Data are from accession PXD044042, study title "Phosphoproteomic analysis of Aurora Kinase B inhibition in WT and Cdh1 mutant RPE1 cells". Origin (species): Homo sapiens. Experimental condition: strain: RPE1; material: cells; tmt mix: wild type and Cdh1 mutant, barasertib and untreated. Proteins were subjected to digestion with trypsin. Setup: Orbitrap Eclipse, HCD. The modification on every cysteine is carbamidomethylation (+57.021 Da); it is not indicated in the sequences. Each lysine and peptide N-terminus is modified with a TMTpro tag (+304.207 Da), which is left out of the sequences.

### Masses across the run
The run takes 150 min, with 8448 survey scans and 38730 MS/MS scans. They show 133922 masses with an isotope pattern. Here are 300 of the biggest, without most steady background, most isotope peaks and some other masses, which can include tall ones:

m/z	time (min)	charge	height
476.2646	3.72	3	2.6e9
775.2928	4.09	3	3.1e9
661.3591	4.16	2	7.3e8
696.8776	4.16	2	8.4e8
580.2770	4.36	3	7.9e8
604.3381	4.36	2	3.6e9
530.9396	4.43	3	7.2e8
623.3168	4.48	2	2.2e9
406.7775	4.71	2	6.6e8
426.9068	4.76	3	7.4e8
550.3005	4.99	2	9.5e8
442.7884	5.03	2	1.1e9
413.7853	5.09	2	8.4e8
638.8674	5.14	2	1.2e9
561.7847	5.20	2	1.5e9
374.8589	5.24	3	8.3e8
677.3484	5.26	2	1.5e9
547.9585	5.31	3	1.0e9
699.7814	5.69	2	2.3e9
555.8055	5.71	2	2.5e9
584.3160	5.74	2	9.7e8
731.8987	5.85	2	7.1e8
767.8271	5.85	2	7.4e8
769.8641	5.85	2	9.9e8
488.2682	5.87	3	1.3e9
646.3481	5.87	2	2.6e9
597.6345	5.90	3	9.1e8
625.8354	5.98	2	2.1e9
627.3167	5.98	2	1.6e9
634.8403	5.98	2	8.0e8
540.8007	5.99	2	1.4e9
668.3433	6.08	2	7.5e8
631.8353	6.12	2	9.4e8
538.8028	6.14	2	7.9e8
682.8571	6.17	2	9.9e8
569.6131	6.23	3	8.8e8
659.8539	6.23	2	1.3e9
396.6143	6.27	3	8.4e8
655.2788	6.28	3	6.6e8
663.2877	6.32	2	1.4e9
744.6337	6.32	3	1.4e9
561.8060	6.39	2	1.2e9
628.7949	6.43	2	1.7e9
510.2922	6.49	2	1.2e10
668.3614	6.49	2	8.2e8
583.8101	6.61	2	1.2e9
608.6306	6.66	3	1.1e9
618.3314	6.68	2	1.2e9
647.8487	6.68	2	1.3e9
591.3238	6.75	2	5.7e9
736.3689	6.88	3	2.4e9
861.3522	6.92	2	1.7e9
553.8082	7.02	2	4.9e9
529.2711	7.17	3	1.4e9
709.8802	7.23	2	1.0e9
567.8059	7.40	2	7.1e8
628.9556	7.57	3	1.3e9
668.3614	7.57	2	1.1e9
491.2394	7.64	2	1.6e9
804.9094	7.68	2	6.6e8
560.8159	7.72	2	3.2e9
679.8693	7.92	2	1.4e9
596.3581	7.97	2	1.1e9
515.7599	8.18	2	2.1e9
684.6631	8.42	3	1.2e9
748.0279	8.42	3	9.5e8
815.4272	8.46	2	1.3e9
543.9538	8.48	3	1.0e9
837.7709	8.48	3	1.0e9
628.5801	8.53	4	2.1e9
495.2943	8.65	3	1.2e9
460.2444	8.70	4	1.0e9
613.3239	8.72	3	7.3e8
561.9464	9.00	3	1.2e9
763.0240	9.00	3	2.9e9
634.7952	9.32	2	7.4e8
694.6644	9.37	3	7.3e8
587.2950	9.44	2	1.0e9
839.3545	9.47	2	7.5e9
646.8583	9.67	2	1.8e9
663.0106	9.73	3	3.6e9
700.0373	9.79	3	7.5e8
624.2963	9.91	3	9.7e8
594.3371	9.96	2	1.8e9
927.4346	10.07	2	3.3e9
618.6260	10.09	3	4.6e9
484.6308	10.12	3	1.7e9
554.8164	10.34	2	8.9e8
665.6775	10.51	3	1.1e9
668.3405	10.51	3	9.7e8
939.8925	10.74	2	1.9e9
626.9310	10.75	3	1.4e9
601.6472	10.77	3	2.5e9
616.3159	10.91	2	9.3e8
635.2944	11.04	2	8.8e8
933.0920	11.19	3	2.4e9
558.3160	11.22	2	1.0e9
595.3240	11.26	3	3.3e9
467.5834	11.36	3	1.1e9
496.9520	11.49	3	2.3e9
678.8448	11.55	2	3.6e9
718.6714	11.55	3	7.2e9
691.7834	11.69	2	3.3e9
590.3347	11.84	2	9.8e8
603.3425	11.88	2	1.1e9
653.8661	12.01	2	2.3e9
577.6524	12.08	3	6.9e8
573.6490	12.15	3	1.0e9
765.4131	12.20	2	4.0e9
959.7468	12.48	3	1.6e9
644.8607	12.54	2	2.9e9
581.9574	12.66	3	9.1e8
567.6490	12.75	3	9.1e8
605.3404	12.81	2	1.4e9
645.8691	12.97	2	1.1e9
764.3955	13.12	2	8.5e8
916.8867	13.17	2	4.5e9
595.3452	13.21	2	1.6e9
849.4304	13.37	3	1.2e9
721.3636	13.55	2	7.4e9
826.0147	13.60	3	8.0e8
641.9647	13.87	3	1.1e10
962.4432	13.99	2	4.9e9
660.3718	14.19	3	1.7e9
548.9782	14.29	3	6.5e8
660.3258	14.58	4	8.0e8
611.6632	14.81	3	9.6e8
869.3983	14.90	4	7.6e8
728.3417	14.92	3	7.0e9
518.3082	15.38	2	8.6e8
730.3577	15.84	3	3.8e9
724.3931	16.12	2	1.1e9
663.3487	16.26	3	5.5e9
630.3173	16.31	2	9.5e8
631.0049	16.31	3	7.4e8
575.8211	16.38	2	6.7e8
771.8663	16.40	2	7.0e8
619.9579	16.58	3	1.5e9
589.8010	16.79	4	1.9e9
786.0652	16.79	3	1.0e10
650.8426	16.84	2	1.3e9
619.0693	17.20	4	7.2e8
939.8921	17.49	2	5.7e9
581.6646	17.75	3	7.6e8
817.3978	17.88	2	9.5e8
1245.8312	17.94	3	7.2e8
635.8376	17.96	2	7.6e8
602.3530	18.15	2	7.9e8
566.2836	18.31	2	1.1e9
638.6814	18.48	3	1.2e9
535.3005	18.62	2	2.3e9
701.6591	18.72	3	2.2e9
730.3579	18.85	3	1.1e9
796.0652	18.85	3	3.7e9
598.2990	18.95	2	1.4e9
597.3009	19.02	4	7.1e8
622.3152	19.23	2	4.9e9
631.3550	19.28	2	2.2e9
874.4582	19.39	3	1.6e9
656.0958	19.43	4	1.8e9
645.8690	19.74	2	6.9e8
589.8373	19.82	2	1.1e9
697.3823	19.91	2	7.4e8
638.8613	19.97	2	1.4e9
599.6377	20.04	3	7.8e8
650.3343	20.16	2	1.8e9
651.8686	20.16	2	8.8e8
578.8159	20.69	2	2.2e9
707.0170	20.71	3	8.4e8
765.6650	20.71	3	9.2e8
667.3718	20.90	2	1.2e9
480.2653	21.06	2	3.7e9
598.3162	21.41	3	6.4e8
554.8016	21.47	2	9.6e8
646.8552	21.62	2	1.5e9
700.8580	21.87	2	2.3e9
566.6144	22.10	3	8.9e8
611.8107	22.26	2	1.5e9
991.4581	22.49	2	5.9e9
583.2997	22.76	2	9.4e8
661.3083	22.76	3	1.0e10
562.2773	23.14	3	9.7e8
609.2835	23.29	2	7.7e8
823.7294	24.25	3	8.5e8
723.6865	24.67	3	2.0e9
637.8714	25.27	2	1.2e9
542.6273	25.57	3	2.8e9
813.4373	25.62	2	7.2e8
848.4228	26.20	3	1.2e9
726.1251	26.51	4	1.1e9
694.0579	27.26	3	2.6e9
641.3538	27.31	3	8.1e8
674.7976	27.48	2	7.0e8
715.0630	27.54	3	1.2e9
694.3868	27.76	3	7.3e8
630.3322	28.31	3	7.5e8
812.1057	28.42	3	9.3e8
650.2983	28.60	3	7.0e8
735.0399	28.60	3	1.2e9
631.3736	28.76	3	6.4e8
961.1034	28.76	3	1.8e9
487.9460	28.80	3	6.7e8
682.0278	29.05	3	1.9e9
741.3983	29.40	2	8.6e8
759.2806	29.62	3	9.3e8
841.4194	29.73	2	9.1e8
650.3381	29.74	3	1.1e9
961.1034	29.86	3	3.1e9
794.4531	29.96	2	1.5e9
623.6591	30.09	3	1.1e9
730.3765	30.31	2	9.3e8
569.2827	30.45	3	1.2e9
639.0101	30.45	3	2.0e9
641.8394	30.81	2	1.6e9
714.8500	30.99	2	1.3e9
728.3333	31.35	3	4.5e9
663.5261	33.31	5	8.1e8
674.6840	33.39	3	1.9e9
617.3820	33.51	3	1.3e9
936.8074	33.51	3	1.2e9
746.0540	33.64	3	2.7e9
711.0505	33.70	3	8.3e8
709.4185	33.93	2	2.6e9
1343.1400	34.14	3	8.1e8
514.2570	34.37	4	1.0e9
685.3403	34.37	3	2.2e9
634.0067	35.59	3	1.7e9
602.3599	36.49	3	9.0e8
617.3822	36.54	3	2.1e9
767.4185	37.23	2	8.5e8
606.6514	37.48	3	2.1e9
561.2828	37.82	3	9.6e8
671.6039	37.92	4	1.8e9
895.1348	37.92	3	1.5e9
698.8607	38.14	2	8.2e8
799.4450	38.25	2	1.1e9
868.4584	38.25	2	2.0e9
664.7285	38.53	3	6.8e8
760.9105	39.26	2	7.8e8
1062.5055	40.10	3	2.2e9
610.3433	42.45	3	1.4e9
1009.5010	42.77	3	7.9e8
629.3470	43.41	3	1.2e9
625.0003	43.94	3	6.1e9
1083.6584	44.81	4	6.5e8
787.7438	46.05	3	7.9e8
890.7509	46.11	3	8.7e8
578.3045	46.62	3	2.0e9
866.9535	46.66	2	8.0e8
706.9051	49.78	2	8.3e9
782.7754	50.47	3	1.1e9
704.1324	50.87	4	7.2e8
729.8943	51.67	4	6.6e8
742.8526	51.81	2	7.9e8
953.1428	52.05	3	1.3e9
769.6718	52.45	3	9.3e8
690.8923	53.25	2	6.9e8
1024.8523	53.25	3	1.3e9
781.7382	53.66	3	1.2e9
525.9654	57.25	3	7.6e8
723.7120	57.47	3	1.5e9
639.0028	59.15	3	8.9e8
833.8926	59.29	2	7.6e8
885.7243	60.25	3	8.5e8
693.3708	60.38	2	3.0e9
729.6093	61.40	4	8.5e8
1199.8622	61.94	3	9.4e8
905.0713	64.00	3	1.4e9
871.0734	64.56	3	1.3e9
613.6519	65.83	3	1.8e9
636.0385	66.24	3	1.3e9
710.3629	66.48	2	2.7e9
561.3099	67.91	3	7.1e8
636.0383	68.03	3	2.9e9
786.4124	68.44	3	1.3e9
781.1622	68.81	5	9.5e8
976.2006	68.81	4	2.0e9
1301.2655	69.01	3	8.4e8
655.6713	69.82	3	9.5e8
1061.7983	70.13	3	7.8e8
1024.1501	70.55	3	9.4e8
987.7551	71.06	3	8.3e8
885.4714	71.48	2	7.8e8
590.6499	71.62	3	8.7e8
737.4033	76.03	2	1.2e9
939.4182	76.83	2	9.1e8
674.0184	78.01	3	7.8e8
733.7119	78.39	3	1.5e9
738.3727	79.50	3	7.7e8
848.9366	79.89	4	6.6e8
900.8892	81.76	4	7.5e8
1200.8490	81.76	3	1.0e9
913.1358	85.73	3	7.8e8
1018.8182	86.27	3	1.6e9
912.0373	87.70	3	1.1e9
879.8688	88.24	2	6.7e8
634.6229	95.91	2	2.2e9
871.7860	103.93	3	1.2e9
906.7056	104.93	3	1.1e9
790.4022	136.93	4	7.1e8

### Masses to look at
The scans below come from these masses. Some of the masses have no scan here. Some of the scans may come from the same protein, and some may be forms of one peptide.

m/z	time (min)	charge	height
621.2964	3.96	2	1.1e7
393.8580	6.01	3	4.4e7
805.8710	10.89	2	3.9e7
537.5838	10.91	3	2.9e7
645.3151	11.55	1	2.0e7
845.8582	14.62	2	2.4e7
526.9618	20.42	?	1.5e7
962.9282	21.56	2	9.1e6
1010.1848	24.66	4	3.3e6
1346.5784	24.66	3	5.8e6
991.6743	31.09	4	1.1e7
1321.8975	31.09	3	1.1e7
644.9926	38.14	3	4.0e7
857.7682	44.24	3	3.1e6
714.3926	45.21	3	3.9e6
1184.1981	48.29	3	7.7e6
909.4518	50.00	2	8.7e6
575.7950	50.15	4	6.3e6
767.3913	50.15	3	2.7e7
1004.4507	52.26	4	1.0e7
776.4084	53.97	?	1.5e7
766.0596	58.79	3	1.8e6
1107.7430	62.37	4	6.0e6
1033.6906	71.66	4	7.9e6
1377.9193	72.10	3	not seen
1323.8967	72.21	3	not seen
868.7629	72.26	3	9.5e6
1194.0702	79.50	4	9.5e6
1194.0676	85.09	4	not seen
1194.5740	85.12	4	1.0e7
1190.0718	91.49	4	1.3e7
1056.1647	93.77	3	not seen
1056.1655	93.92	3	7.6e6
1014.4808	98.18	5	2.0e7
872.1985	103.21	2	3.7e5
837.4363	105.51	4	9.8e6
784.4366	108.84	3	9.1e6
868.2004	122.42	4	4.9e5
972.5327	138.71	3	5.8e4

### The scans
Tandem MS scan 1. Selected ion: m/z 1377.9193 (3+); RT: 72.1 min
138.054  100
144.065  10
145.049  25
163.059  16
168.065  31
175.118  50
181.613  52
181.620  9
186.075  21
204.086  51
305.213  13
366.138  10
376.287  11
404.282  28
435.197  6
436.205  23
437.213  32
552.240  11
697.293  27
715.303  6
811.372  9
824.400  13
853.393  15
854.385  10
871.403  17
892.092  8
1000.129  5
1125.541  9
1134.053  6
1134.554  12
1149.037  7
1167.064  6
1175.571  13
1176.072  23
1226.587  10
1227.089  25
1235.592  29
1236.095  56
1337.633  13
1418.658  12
Interpreted peaks: 138.054 oxonium HexNAc fragment | 144.065 oxonium HexNAc fragment | 168.065 oxonium HexNAc-2H2O | 175.118 y1 | 186.075 oxonium HexNAc-H2O | 204.086 oxonium HexNAc | 305.213 cleaved tag | 366.138 oxonium HexHexNAc | 376.287 a1 | 404.282 b1 | 435.197 int. DYR | 436.205 y6++ | 437.213 y3 | 552.240 y4 | 853.393 y6-H2O | 854.385 y6-NH3 | 871.403 y6 | 1134.053 Y0++ | 1134.554 Y0++ M+1 | 1235.592 Y1++ | 1236.095 Y1++ M+1
Proposed sequence: VWN(HexNAc2Hex9)STFIEDYRDFDR
How sure: probable, 90%
From: Integrin alpha-3 (ITGA3, P26006)

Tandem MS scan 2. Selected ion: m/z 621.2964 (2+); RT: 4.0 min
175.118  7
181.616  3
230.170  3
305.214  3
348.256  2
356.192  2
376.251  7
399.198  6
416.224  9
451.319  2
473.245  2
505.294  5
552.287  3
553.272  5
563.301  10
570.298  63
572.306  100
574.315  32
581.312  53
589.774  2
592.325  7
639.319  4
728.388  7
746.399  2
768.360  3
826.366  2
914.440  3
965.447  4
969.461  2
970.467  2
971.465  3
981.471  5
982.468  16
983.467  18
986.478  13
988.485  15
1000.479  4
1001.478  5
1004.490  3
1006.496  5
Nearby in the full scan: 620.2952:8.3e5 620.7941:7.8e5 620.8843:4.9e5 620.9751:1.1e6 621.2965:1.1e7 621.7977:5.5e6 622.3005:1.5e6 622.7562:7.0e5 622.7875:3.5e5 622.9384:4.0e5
Interpreted peaks: 175.118 y1 | 305.214 cleaved tag | 348.256 a1 | 376.251 b1 | 399.198 y4-NH3 | 416.224 y4 | 473.245 y5 | 505.294 b2 | 552.287 y6-H2O | 553.272 y6-NH3 | 570.298 y6 | 572.306 p-H3PO4++ | 574.315 b3-H3PO4 | 639.319 y7-H3PO4 | 728.388 b5-H3PO4 | 768.360 y8-H3PO4 | 826.366 b5
Proposed sequence: AES(ph)PGPGSR
How sure: confident, 99%
From: E3 ubiquitin-protein ligase MYCBP2 (MYCBP2, O75592)

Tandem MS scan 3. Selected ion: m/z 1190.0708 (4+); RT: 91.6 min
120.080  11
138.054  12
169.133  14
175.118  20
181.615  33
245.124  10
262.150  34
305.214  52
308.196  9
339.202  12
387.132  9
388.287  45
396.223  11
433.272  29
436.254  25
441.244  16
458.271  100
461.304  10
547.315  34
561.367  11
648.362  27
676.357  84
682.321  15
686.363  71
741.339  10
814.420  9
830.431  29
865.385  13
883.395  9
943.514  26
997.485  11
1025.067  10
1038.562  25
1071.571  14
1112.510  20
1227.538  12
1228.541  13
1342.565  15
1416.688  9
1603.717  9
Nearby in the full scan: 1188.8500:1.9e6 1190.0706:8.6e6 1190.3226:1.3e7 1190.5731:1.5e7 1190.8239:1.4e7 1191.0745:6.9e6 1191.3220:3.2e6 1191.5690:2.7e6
Interpreted peaks: 120.080 imm. F | 175.118 y1 | 245.124 y2-NH3 | 262.150 y2 | 305.214 cleaved tag | 308.196 int. PPL | 339.202 int. PLQ | 396.223 int. PGLQ | 433.272 b1 | 436.254 int. PPLQ | 441.244 y4-NH3 | 458.271 y4 | 547.315 b2 | 561.367 int. QK | 648.362 a3 | 676.357 b3 | 682.321 int. PPLQMD | 686.363 y6 | 814.420 y7 | 830.431 b5 | 943.514 b6 | 997.485 y9-H3PO4 | 1038.562 b13++ | 1071.571 b7 | 1112.510 y10-H3PO4 | 1227.538 y11-H3PO4 | 1228.541 y11-H3PO4 M+1 | 1342.565 y12-H3PO4 | 1416.688 b10
Proposed sequence: QNEPGLQTEDVQKPPLQMDNSVFLDDDS(ph)NQPMPVSR
How sure: probable, 90%
From: UPF0688 protein C1orf174 (C1orf174, Q8IYL3)

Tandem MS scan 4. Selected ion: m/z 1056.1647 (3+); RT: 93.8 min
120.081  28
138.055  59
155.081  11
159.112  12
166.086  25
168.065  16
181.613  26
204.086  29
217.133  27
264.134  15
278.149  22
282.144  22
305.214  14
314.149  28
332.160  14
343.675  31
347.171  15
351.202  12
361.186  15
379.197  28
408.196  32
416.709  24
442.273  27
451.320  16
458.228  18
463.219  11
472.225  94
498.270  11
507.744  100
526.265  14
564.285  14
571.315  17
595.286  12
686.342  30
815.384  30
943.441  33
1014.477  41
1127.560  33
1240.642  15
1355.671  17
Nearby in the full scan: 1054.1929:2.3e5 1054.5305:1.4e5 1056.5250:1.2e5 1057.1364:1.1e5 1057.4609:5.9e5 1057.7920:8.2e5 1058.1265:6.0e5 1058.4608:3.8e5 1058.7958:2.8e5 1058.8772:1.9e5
Interpreted peaks: 120.081 imm. F | 166.086 y1 | 305.214 cleaved tag | 314.149 int. PFS-H2O | 332.160 int. PFS | 343.675 b3++ | 347.171 y3-H2O | 408.196 b4++ | 442.273 b1 | 463.219 b5-H2O++ | 472.225 b5++ | 507.744 b6++ | 564.285 b7++ | 571.315 b2 | 686.342 b3 | 815.384 b4 | 943.441 b5 | 1014.477 b6 | 1127.560 b7 | 1240.642 b8 | 1355.671 b9
Proposed sequence: HEDEQALLDQNSQTPPPS(ph)PFSVQAF
How sure: possible, 40%
Other contenders: HEDEQALLDQNSQT(ph)PPPSPFSVQAF [unlikely, 35%]; HEDEQALLDQNS(ph)QTPPPSPFSVQAF [unlikely, 5%]; HEDEQALLDQNSQTPPPSPFS(ph)VQAF [unlikely, 5%]
Localization is not certain.
From: E3 ubiquitin-protein ligase MYCBP2 (MYCBP2, O75592)

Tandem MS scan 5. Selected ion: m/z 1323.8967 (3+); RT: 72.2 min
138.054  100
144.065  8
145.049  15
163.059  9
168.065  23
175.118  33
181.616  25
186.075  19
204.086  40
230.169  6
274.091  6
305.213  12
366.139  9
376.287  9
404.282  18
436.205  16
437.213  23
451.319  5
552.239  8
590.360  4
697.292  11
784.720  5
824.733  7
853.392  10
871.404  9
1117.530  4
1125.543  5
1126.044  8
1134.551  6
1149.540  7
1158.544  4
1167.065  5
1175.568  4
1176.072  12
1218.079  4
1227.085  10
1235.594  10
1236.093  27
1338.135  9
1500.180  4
Interpreted peaks: none made
Proposed sequence: none found

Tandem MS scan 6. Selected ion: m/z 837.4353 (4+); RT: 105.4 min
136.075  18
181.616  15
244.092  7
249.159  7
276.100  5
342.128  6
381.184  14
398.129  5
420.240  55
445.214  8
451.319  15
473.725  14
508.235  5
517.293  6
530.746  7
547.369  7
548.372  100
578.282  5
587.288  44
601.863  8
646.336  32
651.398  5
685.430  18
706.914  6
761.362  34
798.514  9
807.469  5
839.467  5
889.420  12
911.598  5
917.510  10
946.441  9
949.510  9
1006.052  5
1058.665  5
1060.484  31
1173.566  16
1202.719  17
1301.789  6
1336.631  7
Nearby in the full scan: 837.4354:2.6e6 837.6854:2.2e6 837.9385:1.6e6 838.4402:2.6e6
Interpreted peaks: 136.075 imm. Y | 244.092 int. DQ | 276.100 int. M(ox)Q | 342.128 int. PED | 420.240 b1 | 451.319 y1 | 517.293 b2 | 548.372 y2 | 601.863 y8++ | 646.336 b3 | 651.398 y9++ | 685.430 y3 | 706.914 y10-NH3++ | 761.362 b4 | 798.514 y4 | 807.469 y12-CH4SO++ | 839.467 y12++ | 889.420 b5 | 911.598 y5 | 917.510 y14-CH4SO++ | 946.441 b6 | 949.510 y14++ | 1006.052 y15++ | 1058.665 y6 | 1060.484 b7 | 1173.566 b8 | 1202.719 y8 | 1301.789 y9 | 1336.631 b9
Proposed sequence: DPEDQGNLYIGYTM(ox)QVGSFILHPK
How sure: confident, 99%
From: Integrin alpha-3 (ITGA3, P26006)

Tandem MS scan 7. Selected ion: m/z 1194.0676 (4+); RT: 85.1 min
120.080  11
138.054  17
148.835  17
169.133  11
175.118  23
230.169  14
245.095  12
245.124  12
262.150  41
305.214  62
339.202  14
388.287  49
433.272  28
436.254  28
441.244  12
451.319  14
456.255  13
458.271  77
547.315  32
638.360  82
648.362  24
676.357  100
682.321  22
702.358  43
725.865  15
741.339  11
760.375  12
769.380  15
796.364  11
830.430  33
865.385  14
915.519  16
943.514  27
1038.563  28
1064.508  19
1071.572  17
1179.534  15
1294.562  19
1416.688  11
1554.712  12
Relative to scan 3, the neutral mass is about 15.99 Da heavier. The peaks in common include that scan's b5, b6, b7, b10, b13++, y1, y2 and y4. Shifted by that mass: that scan's y6 to 702.358.
Interpreted peaks: 120.080 imm. F | 175.118 y1 | 245.095 int. PM(ox) | 245.124 y2-NH3 | 262.150 y2 | 305.214 cleaved tag | 339.202 int. PLQ | 433.272 b1 | 436.254 int. PPLQ | 441.244 y4-NH3 | 458.271 y4 | 547.315 b2 | 638.360 y6-CH4SO | 648.362 a3 | 676.357 b3 | 682.321 int. PPLQMD | 702.358 y6 | 830.430 b5 | 915.519 a6 | 943.514 b6 | 1038.563 b13++ | 1071.572 b7 | 1416.688 b10
Proposed sequence: QNEPGLQTEDVQKPPLQMDNSVFLDDDS(ph)NQPM(ox)PVSR
How sure: likely, 75%
Other contenders: QNEPGLQTEDVQKPPLQMDNS(ph)VFLDDDSNQPM(ox)PVSR [unlikely, 10%]
Localization is not certain.
From: UPF0688 protein C1orf174 (C1orf174, Q8IYL3)

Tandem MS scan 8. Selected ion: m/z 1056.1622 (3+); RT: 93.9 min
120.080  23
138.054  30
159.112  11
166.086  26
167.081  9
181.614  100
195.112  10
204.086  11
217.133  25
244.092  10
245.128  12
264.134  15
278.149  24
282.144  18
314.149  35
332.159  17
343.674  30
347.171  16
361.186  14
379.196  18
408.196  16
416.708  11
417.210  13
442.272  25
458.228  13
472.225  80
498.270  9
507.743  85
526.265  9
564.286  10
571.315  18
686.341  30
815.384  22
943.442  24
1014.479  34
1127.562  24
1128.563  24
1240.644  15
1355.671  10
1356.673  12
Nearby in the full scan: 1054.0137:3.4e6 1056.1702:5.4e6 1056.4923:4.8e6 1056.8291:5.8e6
Interpreted peaks: 120.080 imm. F | 166.086 y1 | 195.112 int. PP | 217.133 int. PF-CO | 244.092 int. DQ | 245.128 int. PF | 314.149 int. PFS-H2O | 332.159 int. PFS | 343.674 b3++ | 347.171 y3-H2O | 408.196 b4++ | 442.272 b1 | 472.225 b5++ | 507.743 b6++ | 564.286 b7++ | 571.315 b2 | 686.341 b3 | 815.384 b4 | 943.442 b5 | 1014.479 b6 | 1127.562 b7 | 1128.563 b7 M+1 | 1240.644 b8 | 1355.671 b9 | 1356.673 b9 M+1
Proposed sequence: HEDEQALLDQNSQTPPPS(ph)PFSVQAF
How sure: possible, 40%
Other contenders: HEDEQALLDQNSQT(ph)PPPSPFSVQAF [unlikely, 35%]; HEDEQALLDQNS(ph)QTPPPSPFSVQAF [unlikely, 5%]; HEDEQALLDQNSQTPPPSPFS(ph)VQAF [unlikely, 5%]
Localization is not certain.
From: E3 ubiquitin-protein ligase MYCBP2 (MYCBP2, O75592)

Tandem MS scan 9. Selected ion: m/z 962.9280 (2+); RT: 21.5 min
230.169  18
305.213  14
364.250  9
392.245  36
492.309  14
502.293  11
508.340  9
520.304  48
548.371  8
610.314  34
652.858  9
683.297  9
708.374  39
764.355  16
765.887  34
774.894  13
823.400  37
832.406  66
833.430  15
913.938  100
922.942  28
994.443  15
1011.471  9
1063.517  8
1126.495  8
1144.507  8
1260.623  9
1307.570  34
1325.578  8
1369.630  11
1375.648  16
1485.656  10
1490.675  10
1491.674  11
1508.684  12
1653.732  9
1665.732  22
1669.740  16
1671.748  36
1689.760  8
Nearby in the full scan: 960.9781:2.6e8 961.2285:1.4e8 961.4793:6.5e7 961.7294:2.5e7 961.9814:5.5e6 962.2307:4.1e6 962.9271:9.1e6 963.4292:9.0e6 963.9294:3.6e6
Interpreted peaks: 305.213 cleaved tag | 364.250 a1 | 392.245 b1 | 492.309 a2 | 502.293 b2-H2O | 520.304 b2 | 610.314 b8++ | 708.374 b10-H3PO4++ | 764.355 y6-H3PO4 | 765.887 b11-H3PO4++ | 823.400 b12-H3PO4++ | 833.430 b5 | 913.938 p-H3PO4++ | 994.443 y8-H3PO4 | 1063.517 b7 | 1307.570 y11-H3PO4
Proposed sequence: SQPSETERLT(ph)DDY
How sure: confident, 99%
From: Integrin alpha-3 (ITGA3, P26006)

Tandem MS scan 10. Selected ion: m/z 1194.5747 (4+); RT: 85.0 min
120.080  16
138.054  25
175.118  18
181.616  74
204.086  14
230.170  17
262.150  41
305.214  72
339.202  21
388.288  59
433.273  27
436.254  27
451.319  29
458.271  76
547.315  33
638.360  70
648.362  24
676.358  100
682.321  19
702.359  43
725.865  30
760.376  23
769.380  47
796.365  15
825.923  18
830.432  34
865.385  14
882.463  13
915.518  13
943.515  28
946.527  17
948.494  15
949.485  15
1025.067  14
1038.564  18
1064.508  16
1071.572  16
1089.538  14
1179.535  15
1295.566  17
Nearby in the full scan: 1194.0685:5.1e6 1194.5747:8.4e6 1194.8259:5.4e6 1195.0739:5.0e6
Interpreted peaks: 120.080 imm. F | 175.118 y1 | 262.150 y2 | 305.214 cleaved tag | 339.202 int. PLQ | 433.273 b1 | 436.254 int. PPLQ | 458.271 y4 | 547.315 b2 | 638.360 y6-CH4SO | 648.362 a3 | 676.358 b3 | 682.321 int. PPLQMD | 702.359 y6 | 830.432 b5 | 915.518 a6 | 943.515 b6 | 1038.564 b13++ | 1071.572 b7
Proposed sequence: QNEPGLQTEDVQKPPLQMDNSVFLDDDS(ph)NQPM(ox)PVSR with an M+2 precursor
How sure: likely, 80%
Other contenders: QNEPGLQTEDVQKPPLQMDNS(ph)VFLDDDSNQPM(ox)PVSR with an M+2 precursor [unlikely, 10%]
Localization is not certain.
From: UPF0688 protein C1orf174 (C1orf174, Q8IYL3)

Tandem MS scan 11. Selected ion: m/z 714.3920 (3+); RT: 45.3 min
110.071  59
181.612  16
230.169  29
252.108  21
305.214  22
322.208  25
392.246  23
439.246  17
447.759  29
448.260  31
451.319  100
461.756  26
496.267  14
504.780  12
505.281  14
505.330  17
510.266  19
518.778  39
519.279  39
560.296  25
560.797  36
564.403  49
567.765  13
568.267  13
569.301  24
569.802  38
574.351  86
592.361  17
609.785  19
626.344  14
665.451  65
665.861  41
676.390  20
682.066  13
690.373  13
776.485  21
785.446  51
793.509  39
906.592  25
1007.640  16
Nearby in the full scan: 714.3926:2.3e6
Interpreted peaks: 110.071 imm. H | 252.108 int. NH | 305.214 cleaved tag | 392.246 b1 | 451.319 y1 | 461.756 b6-H3PO4++ | 505.330 b2 | 518.778 b7-H3PO4++ | 519.279 b7-H3PO4++ M+1 | 564.403 y2 | 567.765 b7++ | 568.267 b7++ M+1 | 569.301 b8-H3PO4++ | 574.351 b3-H3PO4 | 665.451 y3 | 776.485 y4-NH3 | 785.446 b5-H3PO4 | 793.509 y4 | 906.592 y5 | 1007.640 y6
Proposed sequence: SLS(ph)PNHNTLQTLK
How sure: confident, 99%
From: E3 ubiquitin-protein ligase MYCBP2 (MYCBP2, O75592)

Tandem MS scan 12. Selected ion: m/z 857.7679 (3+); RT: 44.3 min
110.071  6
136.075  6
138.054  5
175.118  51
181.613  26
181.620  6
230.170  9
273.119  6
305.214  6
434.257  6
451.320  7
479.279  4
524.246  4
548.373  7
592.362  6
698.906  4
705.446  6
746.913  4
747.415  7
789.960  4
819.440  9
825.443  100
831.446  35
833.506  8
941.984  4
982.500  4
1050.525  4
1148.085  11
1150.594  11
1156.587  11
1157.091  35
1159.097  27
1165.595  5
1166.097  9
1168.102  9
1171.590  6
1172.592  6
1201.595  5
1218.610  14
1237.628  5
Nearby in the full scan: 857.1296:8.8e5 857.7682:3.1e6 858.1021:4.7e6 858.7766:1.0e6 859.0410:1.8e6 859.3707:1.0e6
Interpreted peaks: 110.071 imm. H | 136.075 imm. Y | 175.118 y1 | 273.119 y2-NH3 | 305.214 cleaved tag | 479.279 b2 | 592.362 b3 | 705.446 b4 | 746.913 b11-H3PO4++ | 833.506 b5 | 1050.525 y9-H3PO4 | 1218.610 y11-H3PO4
Proposed sequence: SSILQHERPAS(ph)LYQSSIDR
How sure: possible, 45%
Other contenders: SSILQHERPASLYQS(ph)SIDR [unlikely, 25%]; SSILQHERPASLYQSS(ph)IDR [unlikely, 15%]
Localization is not certain.
From: Sorbin and SH3 domain-containing protein 2 (SORBS2, O94875)

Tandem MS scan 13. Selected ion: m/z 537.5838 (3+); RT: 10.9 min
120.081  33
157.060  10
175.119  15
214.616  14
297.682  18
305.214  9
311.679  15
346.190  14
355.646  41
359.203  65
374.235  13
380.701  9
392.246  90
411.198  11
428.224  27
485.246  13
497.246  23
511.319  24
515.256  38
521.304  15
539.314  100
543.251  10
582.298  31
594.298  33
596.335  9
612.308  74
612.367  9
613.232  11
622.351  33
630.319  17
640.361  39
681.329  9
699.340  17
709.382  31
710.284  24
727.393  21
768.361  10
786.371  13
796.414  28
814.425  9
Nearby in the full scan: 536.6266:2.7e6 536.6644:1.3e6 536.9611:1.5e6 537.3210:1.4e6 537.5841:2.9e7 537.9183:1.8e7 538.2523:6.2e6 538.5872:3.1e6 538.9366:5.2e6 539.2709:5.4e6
Interpreted peaks: 120.081 imm. F | 175.119 y1 | 214.616 y4-H3PO4++ | 305.214 cleaved tag | 355.646 y6++ | 359.203 y3 | 392.246 b1 | 428.224 y4-H3PO4 | 511.319 a2 | 515.256 y5-H3PO4 | 521.304 b2-H2O | 539.314 b2 | 612.308 y6-H3PO4 | 612.367 a3 | 613.232 y5 | 622.351 b3-H2O | 640.361 b3 | 699.340 y7-H3PO4 | 709.382 b4-H2O | 710.284 y6 | 727.393 b4 | 786.371 y8-H3PO4 | 796.414 b5-H2O | 814.425 b5
Proposed sequence: SFTSSSPSS(ph)PSR
How sure: confident, 98%
From: Sorbin and SH3 domain-containing protein 2 (SORBS2, O94875)

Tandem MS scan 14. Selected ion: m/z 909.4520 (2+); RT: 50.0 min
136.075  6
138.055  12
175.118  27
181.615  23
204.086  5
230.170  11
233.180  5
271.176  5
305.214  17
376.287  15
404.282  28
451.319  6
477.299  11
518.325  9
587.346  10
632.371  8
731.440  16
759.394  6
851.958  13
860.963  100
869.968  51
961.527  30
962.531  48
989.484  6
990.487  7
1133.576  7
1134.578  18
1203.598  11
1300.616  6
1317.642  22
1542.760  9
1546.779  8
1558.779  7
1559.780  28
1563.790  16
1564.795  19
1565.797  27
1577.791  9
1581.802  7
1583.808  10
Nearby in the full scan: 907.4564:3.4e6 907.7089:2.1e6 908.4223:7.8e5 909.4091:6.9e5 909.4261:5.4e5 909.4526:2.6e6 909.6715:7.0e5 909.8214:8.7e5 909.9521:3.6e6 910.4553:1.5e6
Interpreted peaks: 175.118 y1 | 271.176 y2-NH3 | 305.214 cleaved tag | 376.287 a1 | 404.282 b1 | 518.325 b2 | 587.346 b3-H3PO4 | 632.371 y6 | 731.440 y7 | 759.394 b5-H3PO4 | 961.527 y9 | 989.484 b7-H3PO4 | 990.487 b7-H3PO4 M+1 | 1133.576 y11
Proposed sequence: VNS(ph)GDTEVGSSLLR
How sure: confident, 99%
From: E3 ubiquitin-protein ligase MYCBP2 (MYCBP2, O75592)

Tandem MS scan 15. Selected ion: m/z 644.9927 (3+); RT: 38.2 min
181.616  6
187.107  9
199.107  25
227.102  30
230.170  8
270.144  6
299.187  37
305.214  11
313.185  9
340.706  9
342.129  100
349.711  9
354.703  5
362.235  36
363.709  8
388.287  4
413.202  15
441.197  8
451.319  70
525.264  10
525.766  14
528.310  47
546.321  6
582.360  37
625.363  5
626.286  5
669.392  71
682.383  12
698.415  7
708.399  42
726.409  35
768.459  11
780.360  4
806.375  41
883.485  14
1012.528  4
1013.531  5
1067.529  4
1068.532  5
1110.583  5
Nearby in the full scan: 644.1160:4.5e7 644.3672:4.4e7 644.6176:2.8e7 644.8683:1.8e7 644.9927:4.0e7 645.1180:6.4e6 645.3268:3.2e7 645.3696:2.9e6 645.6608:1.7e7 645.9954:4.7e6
Interpreted peaks: 187.107 int. VS | 199.107 int. PT | 227.102 int. PE | 305.214 cleaved tag | 342.129 int. PED | 362.235 b1 | 441.197 int. PEDV | 451.319 y1 | 528.310 b3-H3PO4 | 582.360 y2 | 625.363 b4-H3PO4 | 626.286 b3 | 669.392 y3 | 726.409 b5-H3PO4 | 768.459 y4 | 806.375 b5-H2O | 883.485 y5 | 1012.528 y6 | 1013.531 y6 M+1 | 1067.529 b8-H3PO4 | 1068.532 b8-H3PO4 M+1
Proposed sequence: GPS(ph)PTPEDVSMK
How sure: confident, 98%
From: G2/mitotic-specific cyclin-B2 (CCNB2, O95067)

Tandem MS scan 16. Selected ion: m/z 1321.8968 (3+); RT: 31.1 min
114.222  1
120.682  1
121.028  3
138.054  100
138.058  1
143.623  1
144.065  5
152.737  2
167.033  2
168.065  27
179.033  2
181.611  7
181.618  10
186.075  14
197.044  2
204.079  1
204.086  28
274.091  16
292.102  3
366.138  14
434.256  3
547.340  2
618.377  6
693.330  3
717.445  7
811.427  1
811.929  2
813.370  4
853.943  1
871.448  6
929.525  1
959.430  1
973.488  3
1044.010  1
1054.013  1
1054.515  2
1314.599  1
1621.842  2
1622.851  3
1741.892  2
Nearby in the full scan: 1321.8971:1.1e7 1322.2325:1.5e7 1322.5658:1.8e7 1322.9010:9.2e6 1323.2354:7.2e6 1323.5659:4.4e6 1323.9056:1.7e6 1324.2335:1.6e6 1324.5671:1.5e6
Interpreted peaks: 138.054 oxonium HexNAc fragment | 144.065 oxonium HexNAc fragment | 168.065 oxonium HexNAc-2H2O | 186.075 oxonium HexNAc-H2O | 204.086 oxonium HexNAc | 274.091 oxonium NeuAc-H2O | 292.102 oxonium NeuAc | 366.138 oxonium HexHexNAc | 434.256 b1 | 547.340 b2 | 618.377 b3 | 717.445 b4 | 871.448 Y1++ | 929.525 b6 | 1054.013 Y3++ | 1054.515 Y3++ M+1 | 1741.892 Y1
Proposed sequence: ELAVPDGYTNR with an N-glycan of about 2425 Da, composition not settled
How sure: probable, 90%
From: Integrin alpha-3 (ITGA3, P26006)

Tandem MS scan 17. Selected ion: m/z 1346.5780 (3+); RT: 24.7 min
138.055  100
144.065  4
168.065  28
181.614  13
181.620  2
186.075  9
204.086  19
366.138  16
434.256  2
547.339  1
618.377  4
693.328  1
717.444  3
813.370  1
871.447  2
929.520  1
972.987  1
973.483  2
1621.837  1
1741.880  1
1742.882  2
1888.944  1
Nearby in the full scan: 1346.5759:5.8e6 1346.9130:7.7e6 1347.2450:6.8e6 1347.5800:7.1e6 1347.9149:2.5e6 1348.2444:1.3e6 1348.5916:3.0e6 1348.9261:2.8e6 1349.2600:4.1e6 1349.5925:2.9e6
Interpreted peaks: 138.055 oxonium HexNAc fragment | 144.065 oxonium HexNAc fragment | 168.065 oxonium HexNAc-2H2O | 186.075 oxonium HexNAc-H2O | 204.086 oxonium HexNAc | 366.138 oxonium HexHexNAc | 434.256 b1 | 547.339 b2 | 618.377 b3 | 717.444 b4 | 871.447 Y1++ | 929.520 b6 | 972.987 Y2++ | 973.483 Y2++ M+1 | 1741.880 Y1 | 1742.882 Y1 M+1
Proposed sequence: ELAVPDGYTNR with an N-glycan of about 2499 Da, composition not settled
How sure: probable, 90%
From: Integrin alpha-3 (ITGA3, P26006)

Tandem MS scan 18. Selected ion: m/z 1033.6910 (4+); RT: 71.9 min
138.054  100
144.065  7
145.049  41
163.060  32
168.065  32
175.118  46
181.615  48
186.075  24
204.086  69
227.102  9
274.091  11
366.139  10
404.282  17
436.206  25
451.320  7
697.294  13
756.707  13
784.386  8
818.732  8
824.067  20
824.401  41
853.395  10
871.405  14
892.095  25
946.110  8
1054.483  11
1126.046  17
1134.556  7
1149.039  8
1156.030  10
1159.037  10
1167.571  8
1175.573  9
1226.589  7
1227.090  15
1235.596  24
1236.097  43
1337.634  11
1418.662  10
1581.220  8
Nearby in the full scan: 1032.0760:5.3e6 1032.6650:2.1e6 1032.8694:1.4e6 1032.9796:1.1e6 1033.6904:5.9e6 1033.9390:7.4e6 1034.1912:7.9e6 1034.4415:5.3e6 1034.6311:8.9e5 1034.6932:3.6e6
Interpreted peaks: none made
Proposed sequence: no peptide assigned

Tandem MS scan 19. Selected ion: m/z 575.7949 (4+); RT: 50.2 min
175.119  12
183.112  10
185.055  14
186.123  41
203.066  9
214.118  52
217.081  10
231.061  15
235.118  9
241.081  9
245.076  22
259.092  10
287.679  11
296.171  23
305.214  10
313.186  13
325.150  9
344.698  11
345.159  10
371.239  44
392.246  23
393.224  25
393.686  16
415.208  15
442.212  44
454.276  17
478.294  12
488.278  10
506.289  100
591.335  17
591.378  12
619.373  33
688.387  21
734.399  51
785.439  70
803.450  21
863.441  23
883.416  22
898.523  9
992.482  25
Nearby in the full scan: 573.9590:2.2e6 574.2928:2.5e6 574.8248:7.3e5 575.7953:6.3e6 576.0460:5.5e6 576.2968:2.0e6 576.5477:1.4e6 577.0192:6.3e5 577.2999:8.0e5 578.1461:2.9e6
Interpreted peaks: 175.119 y1 | 186.123 y3++ | 214.118 int. VN | 217.081 int. DE-CO | 235.118 int. PH | 241.081 int. EE-H2O | 245.076 int. DE | 259.092 int. EE | 296.171 y5-H3PO4++ | 305.214 cleaved tag | 313.186 int. VNV | 344.698 y6-H3PO4++ | 345.159 y5++ | 371.239 y3 | 392.246 b1 | 393.224 y7-H3PO4++ | 393.686 y6++ | 442.212 y7++ | 454.276 y4-H3PO4 | 478.294 a2 | 488.278 b2-H2O | 506.289 b2 | 591.335 y5-H3PO4 | 591.378 a3 | 619.373 b3 | 688.387 y6-H3PO4 | 734.399 b4 | 785.439 y7-H3PO4 | 863.441 b5 | 883.416 y7 | 898.523 y8-H3PO4 | 992.482 b6
Proposed sequence: SNLDEEVNVIPPHT(ph)PVR
How sure: confident, 99%
From: Retinoblastoma-associated protein (RB1, P06400)

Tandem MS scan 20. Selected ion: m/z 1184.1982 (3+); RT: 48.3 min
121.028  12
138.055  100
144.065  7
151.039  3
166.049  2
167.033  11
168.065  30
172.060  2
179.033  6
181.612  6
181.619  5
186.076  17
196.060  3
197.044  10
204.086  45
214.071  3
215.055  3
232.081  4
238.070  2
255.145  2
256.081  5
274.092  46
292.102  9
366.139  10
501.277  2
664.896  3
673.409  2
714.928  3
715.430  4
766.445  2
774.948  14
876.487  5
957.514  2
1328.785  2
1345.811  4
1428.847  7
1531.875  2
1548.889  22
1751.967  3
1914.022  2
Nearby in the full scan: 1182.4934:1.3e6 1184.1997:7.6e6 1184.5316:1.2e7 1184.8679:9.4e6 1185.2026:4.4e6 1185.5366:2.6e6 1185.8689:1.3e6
Interpreted peaks: none made
Proposed sequence: not identified

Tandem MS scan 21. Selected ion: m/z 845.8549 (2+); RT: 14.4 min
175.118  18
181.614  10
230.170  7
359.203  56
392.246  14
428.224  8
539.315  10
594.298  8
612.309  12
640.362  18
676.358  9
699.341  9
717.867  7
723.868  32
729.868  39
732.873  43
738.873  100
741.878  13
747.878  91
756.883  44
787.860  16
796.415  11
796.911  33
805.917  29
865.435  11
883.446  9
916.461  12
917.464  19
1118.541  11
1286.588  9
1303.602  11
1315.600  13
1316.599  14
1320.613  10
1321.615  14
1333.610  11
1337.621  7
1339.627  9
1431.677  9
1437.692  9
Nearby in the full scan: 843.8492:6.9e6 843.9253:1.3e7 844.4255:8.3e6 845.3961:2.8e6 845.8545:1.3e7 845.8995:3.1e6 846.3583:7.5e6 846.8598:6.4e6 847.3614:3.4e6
Interpreted peaks: 175.118 y1 | 359.203 y3 | 392.246 b1 | 428.224 y4-H3PO4 | 539.315 b2 | 612.309 y6-H3PO4 | 640.362 b3 | 699.341 y7-H3PO4 | 796.415 b5-H3PO4 | 883.446 b6-H3PO4
Proposed sequence: SFTSS(ph)SPSS(ph)PSR
How sure: possible, 45%
Other contenders: SFTS(ph)SSPSS(ph)PSR [possible, 45%]
Localization is not certain.
From: Sorbin and SH3 domain-containing protein 2 (SORBS2, O94875)

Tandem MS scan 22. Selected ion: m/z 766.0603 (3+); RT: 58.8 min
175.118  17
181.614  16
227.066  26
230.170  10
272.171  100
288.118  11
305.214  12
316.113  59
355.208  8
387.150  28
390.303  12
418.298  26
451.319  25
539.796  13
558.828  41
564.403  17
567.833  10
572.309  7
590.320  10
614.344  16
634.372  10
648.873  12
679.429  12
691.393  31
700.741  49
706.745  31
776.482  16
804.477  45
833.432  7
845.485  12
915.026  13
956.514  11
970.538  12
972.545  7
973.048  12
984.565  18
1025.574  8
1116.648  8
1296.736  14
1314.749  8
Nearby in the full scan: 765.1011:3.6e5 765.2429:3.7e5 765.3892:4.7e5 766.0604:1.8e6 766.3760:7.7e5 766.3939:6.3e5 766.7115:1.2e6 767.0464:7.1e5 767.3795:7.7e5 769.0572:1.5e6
Interpreted peaks: 175.118 y1 | 272.171 y2 | 305.214 cleaved tag | 355.208 y3-H3PO4 | 390.303 a1 | 418.298 b1 | 558.828 y7-H3PO4++ | 634.372 b3 | 691.393 b4 | 776.482 a5 | 804.477 b5 | 984.565 b7-H3PO4 | 1116.648 y7-H3PO4
Proposed sequence: ISEGLPT(ph)PTKMT(ph)PR
How sure: probable, 95%
Other contenders: ISEGLPT(ph)PT(ph)KMTPR [unlikely, 5%]
Localization is not certain.
From: Retinoblastoma-associated protein (RB1, P06400)

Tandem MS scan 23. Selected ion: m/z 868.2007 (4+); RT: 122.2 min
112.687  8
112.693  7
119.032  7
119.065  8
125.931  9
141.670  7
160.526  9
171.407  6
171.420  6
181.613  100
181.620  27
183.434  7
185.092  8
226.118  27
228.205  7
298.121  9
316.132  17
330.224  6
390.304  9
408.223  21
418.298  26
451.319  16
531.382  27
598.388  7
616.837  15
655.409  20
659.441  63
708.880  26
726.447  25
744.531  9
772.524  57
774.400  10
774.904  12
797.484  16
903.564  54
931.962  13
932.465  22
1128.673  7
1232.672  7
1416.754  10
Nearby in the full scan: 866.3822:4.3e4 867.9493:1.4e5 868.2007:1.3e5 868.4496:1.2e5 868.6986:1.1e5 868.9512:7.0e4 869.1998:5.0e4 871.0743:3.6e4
Interpreted peaks: 185.092 int. PS | 226.118 int. PQ | 298.121 int. PSM-H2O | 316.132 int. PSM | 390.304 a1 | 418.298 b1 | 451.319 y1 | 531.382 b2 | 598.388 y2 | 616.837 y9++ | 655.409 y3 | 659.441 b3 | 708.880 y11++ | 726.447 y4 | 744.531 a4 | 772.524 b4 | 774.400 y12++ | 774.904 y12++ M+1 | 797.484 y5 | 903.564 b5 | 931.962 y15++ | 932.465 y15++ M+1 | 1128.673 b7 | 1232.672 y9 | 1416.754 y11
Proposed sequence: ILQLMPQLS(ph)PTPSMMPSPNSHAAGFK with an M+1 precursor
How sure: likely, 70%
Other contenders: ILQLMPQLSPT(ph)PSMMPSPNSHAAGFK with an M+1 precursor [unlikely, 30%]
Localization is not certain.
From: Transcription factor 20 (TCF20, Q9UGU0)

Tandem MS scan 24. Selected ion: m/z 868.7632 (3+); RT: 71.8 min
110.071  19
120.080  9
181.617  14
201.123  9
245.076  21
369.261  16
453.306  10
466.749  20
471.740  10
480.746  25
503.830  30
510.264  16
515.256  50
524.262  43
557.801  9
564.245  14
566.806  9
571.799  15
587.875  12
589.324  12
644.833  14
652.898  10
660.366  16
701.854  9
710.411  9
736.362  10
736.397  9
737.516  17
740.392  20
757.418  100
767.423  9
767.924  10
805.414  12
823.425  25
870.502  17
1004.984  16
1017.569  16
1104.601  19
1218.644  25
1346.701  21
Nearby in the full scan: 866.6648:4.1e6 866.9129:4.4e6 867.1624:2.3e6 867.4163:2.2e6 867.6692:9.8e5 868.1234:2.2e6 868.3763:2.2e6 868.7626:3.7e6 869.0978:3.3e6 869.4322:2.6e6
Interpreted peaks: 110.071 imm. H | 120.080 imm. F | 201.123 int. SI | 480.746 b6-H3PO4++ | 524.262 b7-H3PO4++ | 564.245 b7-H2O++ | 589.324 b3-H3PO4 | 644.833 b9-H3PO4++ | 660.366 y6 | 701.854 b10-H3PO4++ | 736.397 b4-H3PO4 | 740.392 y7-NH3 | 757.418 y7 | 823.425 b5-H3PO4 | 870.502 y8 | 1017.569 y9 | 1104.601 y10 | 1218.644 y11 | 1346.701 y12
Proposed sequence: S(ph)QSFSHSIQNSFLPPSSITR
How sure: likely, 75%
Other contenders: SQS(ph)FSHSIQNSFLPPSSITR [unlikely, 10%]; SQSFS(ph)HSIQNSFLPPSSITR [unlikely, 10%]
Localization is not certain.
From: Isoform 3 of Serine-rich coiled-coil domain-containing protein 2 (CCSER2, Q9H7U1-3) (or a close relative)

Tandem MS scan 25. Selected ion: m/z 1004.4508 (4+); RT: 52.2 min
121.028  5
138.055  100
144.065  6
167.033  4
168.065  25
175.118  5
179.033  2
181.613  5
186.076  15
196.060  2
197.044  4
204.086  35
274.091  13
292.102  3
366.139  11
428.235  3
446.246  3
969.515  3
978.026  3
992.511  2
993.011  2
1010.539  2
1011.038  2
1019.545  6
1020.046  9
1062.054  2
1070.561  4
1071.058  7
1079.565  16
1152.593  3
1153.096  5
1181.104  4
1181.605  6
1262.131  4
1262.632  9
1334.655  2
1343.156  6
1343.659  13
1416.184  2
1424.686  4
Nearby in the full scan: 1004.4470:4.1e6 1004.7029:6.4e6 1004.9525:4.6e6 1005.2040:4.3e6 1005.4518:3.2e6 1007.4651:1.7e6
Interpreted peaks: none made
Proposed sequence: no confident match

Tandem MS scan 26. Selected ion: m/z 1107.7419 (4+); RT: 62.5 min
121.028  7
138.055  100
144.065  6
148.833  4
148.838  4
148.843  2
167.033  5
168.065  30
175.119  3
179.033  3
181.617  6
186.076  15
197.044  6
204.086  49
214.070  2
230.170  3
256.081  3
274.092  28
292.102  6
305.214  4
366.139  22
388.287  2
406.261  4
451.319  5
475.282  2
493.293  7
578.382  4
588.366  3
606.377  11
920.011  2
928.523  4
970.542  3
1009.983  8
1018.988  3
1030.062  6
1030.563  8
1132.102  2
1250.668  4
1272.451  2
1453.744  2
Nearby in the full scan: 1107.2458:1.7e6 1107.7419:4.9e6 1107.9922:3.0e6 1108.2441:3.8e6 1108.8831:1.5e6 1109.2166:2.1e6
Interpreted peaks: 138.055 oxonium HexNAc fragment | 144.065 oxonium HexNAc fragment | 168.065 oxonium HexNAc-2H2O | 186.076 oxonium HexNAc-H2O | 204.086 oxonium HexNAc | 274.092 oxonium NeuAc-H2O | 292.102 oxonium NeuAc | 305.214 cleaved tag | 366.139 oxonium HexHexNAc | 406.261 b1 | 451.319 y1 | 475.282 b2-H2O | 493.293 b2 | 578.382 a3 | 588.366 b3-H2O | 606.377 b3 | 928.523 Y0++ | 1030.062 Y1++ | 1030.563 Y1++ M+1 | 1250.668 y8
Proposed sequence: TSIPTINMEN(HexNAc5Hex6NeuAc2)K with an M+2 precursor
How sure: probable, 90%
From: Integrin alpha-3 (ITGA3, P26006)

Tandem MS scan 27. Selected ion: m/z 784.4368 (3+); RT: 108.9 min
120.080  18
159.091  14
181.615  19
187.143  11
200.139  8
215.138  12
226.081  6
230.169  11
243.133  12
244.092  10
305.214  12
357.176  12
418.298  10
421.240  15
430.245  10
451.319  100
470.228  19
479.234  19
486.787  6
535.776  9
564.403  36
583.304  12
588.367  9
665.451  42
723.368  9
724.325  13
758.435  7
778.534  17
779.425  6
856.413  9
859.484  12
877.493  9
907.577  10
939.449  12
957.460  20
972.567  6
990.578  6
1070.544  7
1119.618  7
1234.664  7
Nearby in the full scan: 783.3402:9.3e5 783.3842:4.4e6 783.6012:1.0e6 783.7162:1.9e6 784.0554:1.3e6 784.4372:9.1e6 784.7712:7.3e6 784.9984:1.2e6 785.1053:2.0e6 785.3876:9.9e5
Interpreted peaks: 187.143 int. TI-CO | 215.138 int. TI | 226.081 int. EN-H2O | 243.133 int. IE | 244.092 int. EN | 305.214 cleaved tag | 357.176 int. IEN | 418.298 b1 | 451.319 y1 | 564.403 y2 | 588.367 b3-H3PO4 | 665.451 y3 | 778.534 y4 | 856.413 b5-H2O | 877.493 b6-H3PO4 | 907.577 y5 | 957.460 b6-H2O | 990.578 b7-H3PO4 | 1070.544 b7-H2O | 1119.618 b8-H3PO4
Proposed sequence: LS(ph)TSTTIENIEITIK
How sure: possible, 40%
Other contenders: LST(ph)STTIENIEITIK [unlikely, 35%]; LSTS(ph)TTIENIEITIK [unlikely, 20%]
Localization is not certain.
From: Gamma-adducin (ADD3, Q9UEY8)

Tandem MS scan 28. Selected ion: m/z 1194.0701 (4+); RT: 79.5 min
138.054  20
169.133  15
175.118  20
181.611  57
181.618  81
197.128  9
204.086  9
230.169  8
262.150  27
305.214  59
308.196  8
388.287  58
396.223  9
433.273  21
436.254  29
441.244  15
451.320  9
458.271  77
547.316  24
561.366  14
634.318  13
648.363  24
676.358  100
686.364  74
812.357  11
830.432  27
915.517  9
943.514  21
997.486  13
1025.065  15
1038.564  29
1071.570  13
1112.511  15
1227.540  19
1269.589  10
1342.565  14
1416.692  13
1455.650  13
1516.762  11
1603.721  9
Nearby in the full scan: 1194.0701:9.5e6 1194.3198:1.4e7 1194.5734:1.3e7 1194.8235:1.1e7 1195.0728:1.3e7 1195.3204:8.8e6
Against scan 3, the neutral mass is about 16.00 Da heavier. Recurring here: scan 3's b6, b7, b10, b13++, y1, y2, y4 and y6.
Interpreted peaks: 169.133 int. PV-CO | 175.118 y1 | 197.128 int. PV | 262.150 y2 | 305.214 cleaved tag | 308.196 int. PPL | 396.223 int. PGLQ | 433.273 b1 | 436.254 int. PPLQ | 441.244 y4-NH3 | 458.271 y4 | 547.316 b2 | 561.366 int. QK | 648.363 a3 | 676.358 b3 | 686.364 y6 | 830.432 b5 | 915.517 a6 | 943.514 b6 | 997.486 y9-H3PO4 | 1038.564 b13++ | 1071.570 b7 | 1112.511 y10-H3PO4 | 1227.540 y11-H3PO4 | 1342.565 y12-H3PO4 | 1416.692 b10 | 1455.650 y13-H3PO4
Proposed sequence: QNEPGLQTEDVQKPPLQM(ox)DNSVFLDDDS(ph)NQPMPVSR
How sure: confident, 99%
From: UPF0688 protein C1orf174 (C1orf174, Q8IYL3)

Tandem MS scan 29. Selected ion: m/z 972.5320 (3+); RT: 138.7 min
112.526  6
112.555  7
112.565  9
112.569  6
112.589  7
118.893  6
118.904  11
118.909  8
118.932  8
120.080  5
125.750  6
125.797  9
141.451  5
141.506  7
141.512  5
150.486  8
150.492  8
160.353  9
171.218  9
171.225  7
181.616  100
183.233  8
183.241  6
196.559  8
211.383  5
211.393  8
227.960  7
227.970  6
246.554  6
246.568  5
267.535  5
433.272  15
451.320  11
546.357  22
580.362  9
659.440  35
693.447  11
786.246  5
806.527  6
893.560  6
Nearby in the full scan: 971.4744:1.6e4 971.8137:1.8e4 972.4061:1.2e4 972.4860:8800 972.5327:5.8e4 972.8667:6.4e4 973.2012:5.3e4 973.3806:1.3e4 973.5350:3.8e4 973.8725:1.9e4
Interpreted peaks: 120.080 imm. F | 433.272 b1 | 451.320 y1 | 546.357 b2 | 580.362 y2 | 659.440 b3 | 693.447 y3 | 806.527 y4 | 893.560 y5
Proposed sequence: QIIPPGFCTNTNDFLSLLEK
How sure: probable, 90%
From: Histone acetyltransferase type B catalytic subunit (HAT1, O14929)

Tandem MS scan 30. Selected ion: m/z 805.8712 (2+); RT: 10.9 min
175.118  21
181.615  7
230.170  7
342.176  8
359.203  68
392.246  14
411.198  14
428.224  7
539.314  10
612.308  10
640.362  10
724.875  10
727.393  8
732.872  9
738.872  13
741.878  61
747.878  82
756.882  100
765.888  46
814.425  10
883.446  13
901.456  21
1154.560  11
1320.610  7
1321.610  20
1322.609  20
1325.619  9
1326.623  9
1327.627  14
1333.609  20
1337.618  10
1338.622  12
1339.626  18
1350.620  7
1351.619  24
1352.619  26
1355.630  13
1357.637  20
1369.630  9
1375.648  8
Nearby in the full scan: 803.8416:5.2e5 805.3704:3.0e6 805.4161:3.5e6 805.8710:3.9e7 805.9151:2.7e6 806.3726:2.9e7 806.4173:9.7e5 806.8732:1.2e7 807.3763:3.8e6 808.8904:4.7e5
Same neutral mass as scan 13, in a different charge state and at about the same time. Shared peaks include scan 13's b1, b2, b3, b4, b5, y1 and y3.
Interpreted peaks: 175.118 y1 | 342.176 y3-NH3 | 359.203 y3 | 392.246 b1 | 428.224 y4-H3PO4 | 539.314 b2 | 612.308 y6-H3PO4 | 640.362 b3 | 727.393 b4 | 756.882 p-H3PO4++ | 814.425 b5 | 883.446 b6-H2O | 901.456 b6 | 1154.560 b9-H3PO4
Proposed sequence: SFTSSSPSS(ph)PSR
How sure: probable, 95%
From: Sorbin and SH3 domain-containing protein 2 (SORBS2, O94875)

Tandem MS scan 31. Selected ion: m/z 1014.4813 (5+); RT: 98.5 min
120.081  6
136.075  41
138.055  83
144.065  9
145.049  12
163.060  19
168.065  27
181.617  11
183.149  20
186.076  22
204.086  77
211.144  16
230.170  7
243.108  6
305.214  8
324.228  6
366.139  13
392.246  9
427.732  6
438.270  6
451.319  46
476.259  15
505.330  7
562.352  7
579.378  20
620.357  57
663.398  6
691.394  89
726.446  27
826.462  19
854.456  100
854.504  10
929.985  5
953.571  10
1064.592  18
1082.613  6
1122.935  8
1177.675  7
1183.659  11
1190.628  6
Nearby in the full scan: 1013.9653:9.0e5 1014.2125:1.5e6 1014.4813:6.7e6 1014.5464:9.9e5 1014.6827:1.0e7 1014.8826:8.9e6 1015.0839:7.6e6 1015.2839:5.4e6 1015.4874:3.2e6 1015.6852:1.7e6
Interpreted peaks: none made
Proposed sequence: unassigned

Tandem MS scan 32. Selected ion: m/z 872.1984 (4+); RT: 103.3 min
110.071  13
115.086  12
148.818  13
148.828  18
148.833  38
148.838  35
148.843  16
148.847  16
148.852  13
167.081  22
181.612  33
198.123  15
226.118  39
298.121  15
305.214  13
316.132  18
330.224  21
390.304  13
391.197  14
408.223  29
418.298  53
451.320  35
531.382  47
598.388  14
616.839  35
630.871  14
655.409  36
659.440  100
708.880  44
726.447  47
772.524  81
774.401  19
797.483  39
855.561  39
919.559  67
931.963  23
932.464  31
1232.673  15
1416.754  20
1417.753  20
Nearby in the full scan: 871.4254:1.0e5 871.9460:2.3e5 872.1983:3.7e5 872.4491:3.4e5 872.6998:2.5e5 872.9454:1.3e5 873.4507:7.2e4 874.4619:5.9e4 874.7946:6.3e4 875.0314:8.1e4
Interpreted peaks: 110.071 imm. H | 198.123 int. PQ-CO | 226.118 int. PQ | 298.121 int. PSM-H2O | 305.214 cleaved tag | 316.132 int. PSM | 390.304 a1 | 418.298 b1 | 451.320 y1 | 531.382 b2 | 598.388 y2 | 616.839 y9++ | 655.409 y3 | 659.440 b3 | 708.880 y11++ | 726.447 y4 | 772.524 b4 | 774.401 y12++ | 797.483 y5 | 855.561 b5-CH4SO | 919.559 b5 | 931.963 y15++ | 932.464 y15++ M+1 | 1232.673 y9 | 1416.754 y11 | 1417.753 y11 M+1
Proposed sequence: ILQLM(ox)PQLS(ph)PTPSMMPSPNSHAAGFK with an M+1 precursor
How sure: likely, 75%
Other contenders: ILQLM(ox)PQLSPT(ph)PSMMPSPNSHAAGFK with an M+1 precursor [unlikely, 20%]
Localization is not certain.
From: Transcription factor 20 (TCF20, Q9UGU0)

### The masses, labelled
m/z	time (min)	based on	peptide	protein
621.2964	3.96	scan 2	AES(ph)PGPGSR	MYCBP2
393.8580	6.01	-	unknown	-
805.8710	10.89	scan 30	SFTSSSPSS(ph)PSR	SORBS2
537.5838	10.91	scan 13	SFTSSSPSS(ph)PSR	SORBS2
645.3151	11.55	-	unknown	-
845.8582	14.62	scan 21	SFTSS(ph)SPSS(ph)PSR (site uncertain)	SORBS2
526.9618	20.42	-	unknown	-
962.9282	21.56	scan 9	SQPSETERLT(ph)DDY	ITGA3
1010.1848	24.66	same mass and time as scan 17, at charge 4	ELAVPDGYTNR with an N-glycan of about 2499 Da, composition not settled	ITGA3
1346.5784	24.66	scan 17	ELAVPDGYTNR plus an N-glycan near 2499 Da; its composition is open	ITGA3
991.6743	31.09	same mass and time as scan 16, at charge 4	ELAVPDGYTNR, glycosylated (about 2425 Da of glycan, composition uncertain)	ITGA3
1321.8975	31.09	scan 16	ELAVPDGYTNR carrying about 2425 Da of N-glycan of unsettled composition	ITGA3
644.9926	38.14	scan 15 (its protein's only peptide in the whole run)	GPS(ph)PTPEDVSMK	CCNB2 (rests on one peptide)
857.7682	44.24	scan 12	SSILQHERPAS(ph)LYQSSIDR (site uncertain)	SORBS2
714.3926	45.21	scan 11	SLS(ph)PNHNTLQTLK	MYCBP2
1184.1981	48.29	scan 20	unknown	-
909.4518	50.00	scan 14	VNS(ph)GDTEVGSSLLR	MYCBP2
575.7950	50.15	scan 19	SNLDEEVNVIPPHT(ph)PVR	RB1
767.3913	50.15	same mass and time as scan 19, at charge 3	SNLDEEVNVIPPHT(ph)PVR	RB1
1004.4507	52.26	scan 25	unknown	-
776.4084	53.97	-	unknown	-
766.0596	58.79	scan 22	ISEGLPT(ph)PTKMT(ph)PR (site uncertain)	RB1
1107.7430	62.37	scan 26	TSIPTINMEN(HexNAc5Hex6NeuAc2)K with an M+2 precursor	ITGA3
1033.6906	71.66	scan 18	unknown	-
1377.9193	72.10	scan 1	VWN(HexNAc2Hex9)STFIEDYRDFDR	ITGA3
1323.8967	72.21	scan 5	unknown	-
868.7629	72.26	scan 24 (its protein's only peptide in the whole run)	S(ph)QSFSHSIQNSFLPPSSITR (site uncertain)	CCSER2 (or a close relative) (rests on one peptide)
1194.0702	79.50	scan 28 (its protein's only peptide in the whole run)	QNEPGLQTEDVQKPPLQM(ox)DNSVFLDDDS(ph)NQPMPVSR	C1orf174 (rests on one peptide)
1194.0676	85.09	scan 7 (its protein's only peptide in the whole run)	QNEPGLQTEDVQKPPLQMDNSVFLDDDS(ph)NQPM(ox)PVSR (site uncertain)	C1orf174 (rests on one peptide)
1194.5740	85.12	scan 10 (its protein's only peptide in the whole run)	QNEPGLQTEDVQKPPLQMDNSVFLDDDS(ph)NQPM(ox)PVSR with an M+2 precursor (site uncertain)	C1orf174 (rests on one peptide)
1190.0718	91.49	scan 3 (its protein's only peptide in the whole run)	QNEPGLQTEDVQKPPLQMDNSVFLDDDS(ph)NQPMPVSR	C1orf174 (rests on one peptide)
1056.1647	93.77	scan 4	HEDEQALLDQNSQTPPPS(ph)PFSVQAF (site uncertain)	MYCBP2
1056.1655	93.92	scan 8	HEDEQALLDQNSQTPPPS(ph)PFSVQAF (site uncertain)	MYCBP2
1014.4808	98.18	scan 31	unknown	-
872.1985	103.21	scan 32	ILQLM(ox)PQLS(ph)PTPSMMPSPNSHAAGFK with an M+1 precursor (site uncertain)	TCF20
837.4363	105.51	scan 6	DPEDQGNLYIGYTM(ox)QVGSFILHPK	ITGA3
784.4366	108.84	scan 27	LS(ph)TSTTIENIEITIK (site uncertain)	ADD3
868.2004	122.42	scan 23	ILQLMPQLS(ph)PTPSMMPSPNSHAAGFK with an M+1 precursor (site uncertain)	TCF20
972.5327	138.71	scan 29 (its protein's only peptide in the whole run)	QIIPPGFCTNTNDFLSLLEK	HAT1 (rests on one peptide)

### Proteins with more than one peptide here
- Scans 1, 6, 9, 16, 17 and 26: 5 peptides of Integrin alpha-3 (ITGA3, P26006). These scans cover residues 77-87, 241-264, 933-947, 960-970 and 1039-1051 of its 1051 residues.
- Scans 2, 4, 8, 11 and 14: 4 peptides of E3 ubiquitin-protein ligase MYCBP2 (MYCBP2, O75592). These scans cover residues 2670-2694, 2787-2799, 2810-2818 and 3503-3516 of its 4678 residues.
- Scans 12, 13, 21 and 30: 2 peptides of Sorbin and SH3 domain-containing protein 2 (SORBS2, O94875). These scans cover residues 220-238 and 294-305 of its 1100 residues.
- Scans 19 and 22: 2 peptides of Retinoblastoma-associated protein (RB1, P06400). These scans cover residues 360-376 and 815-828 of its 928 residues.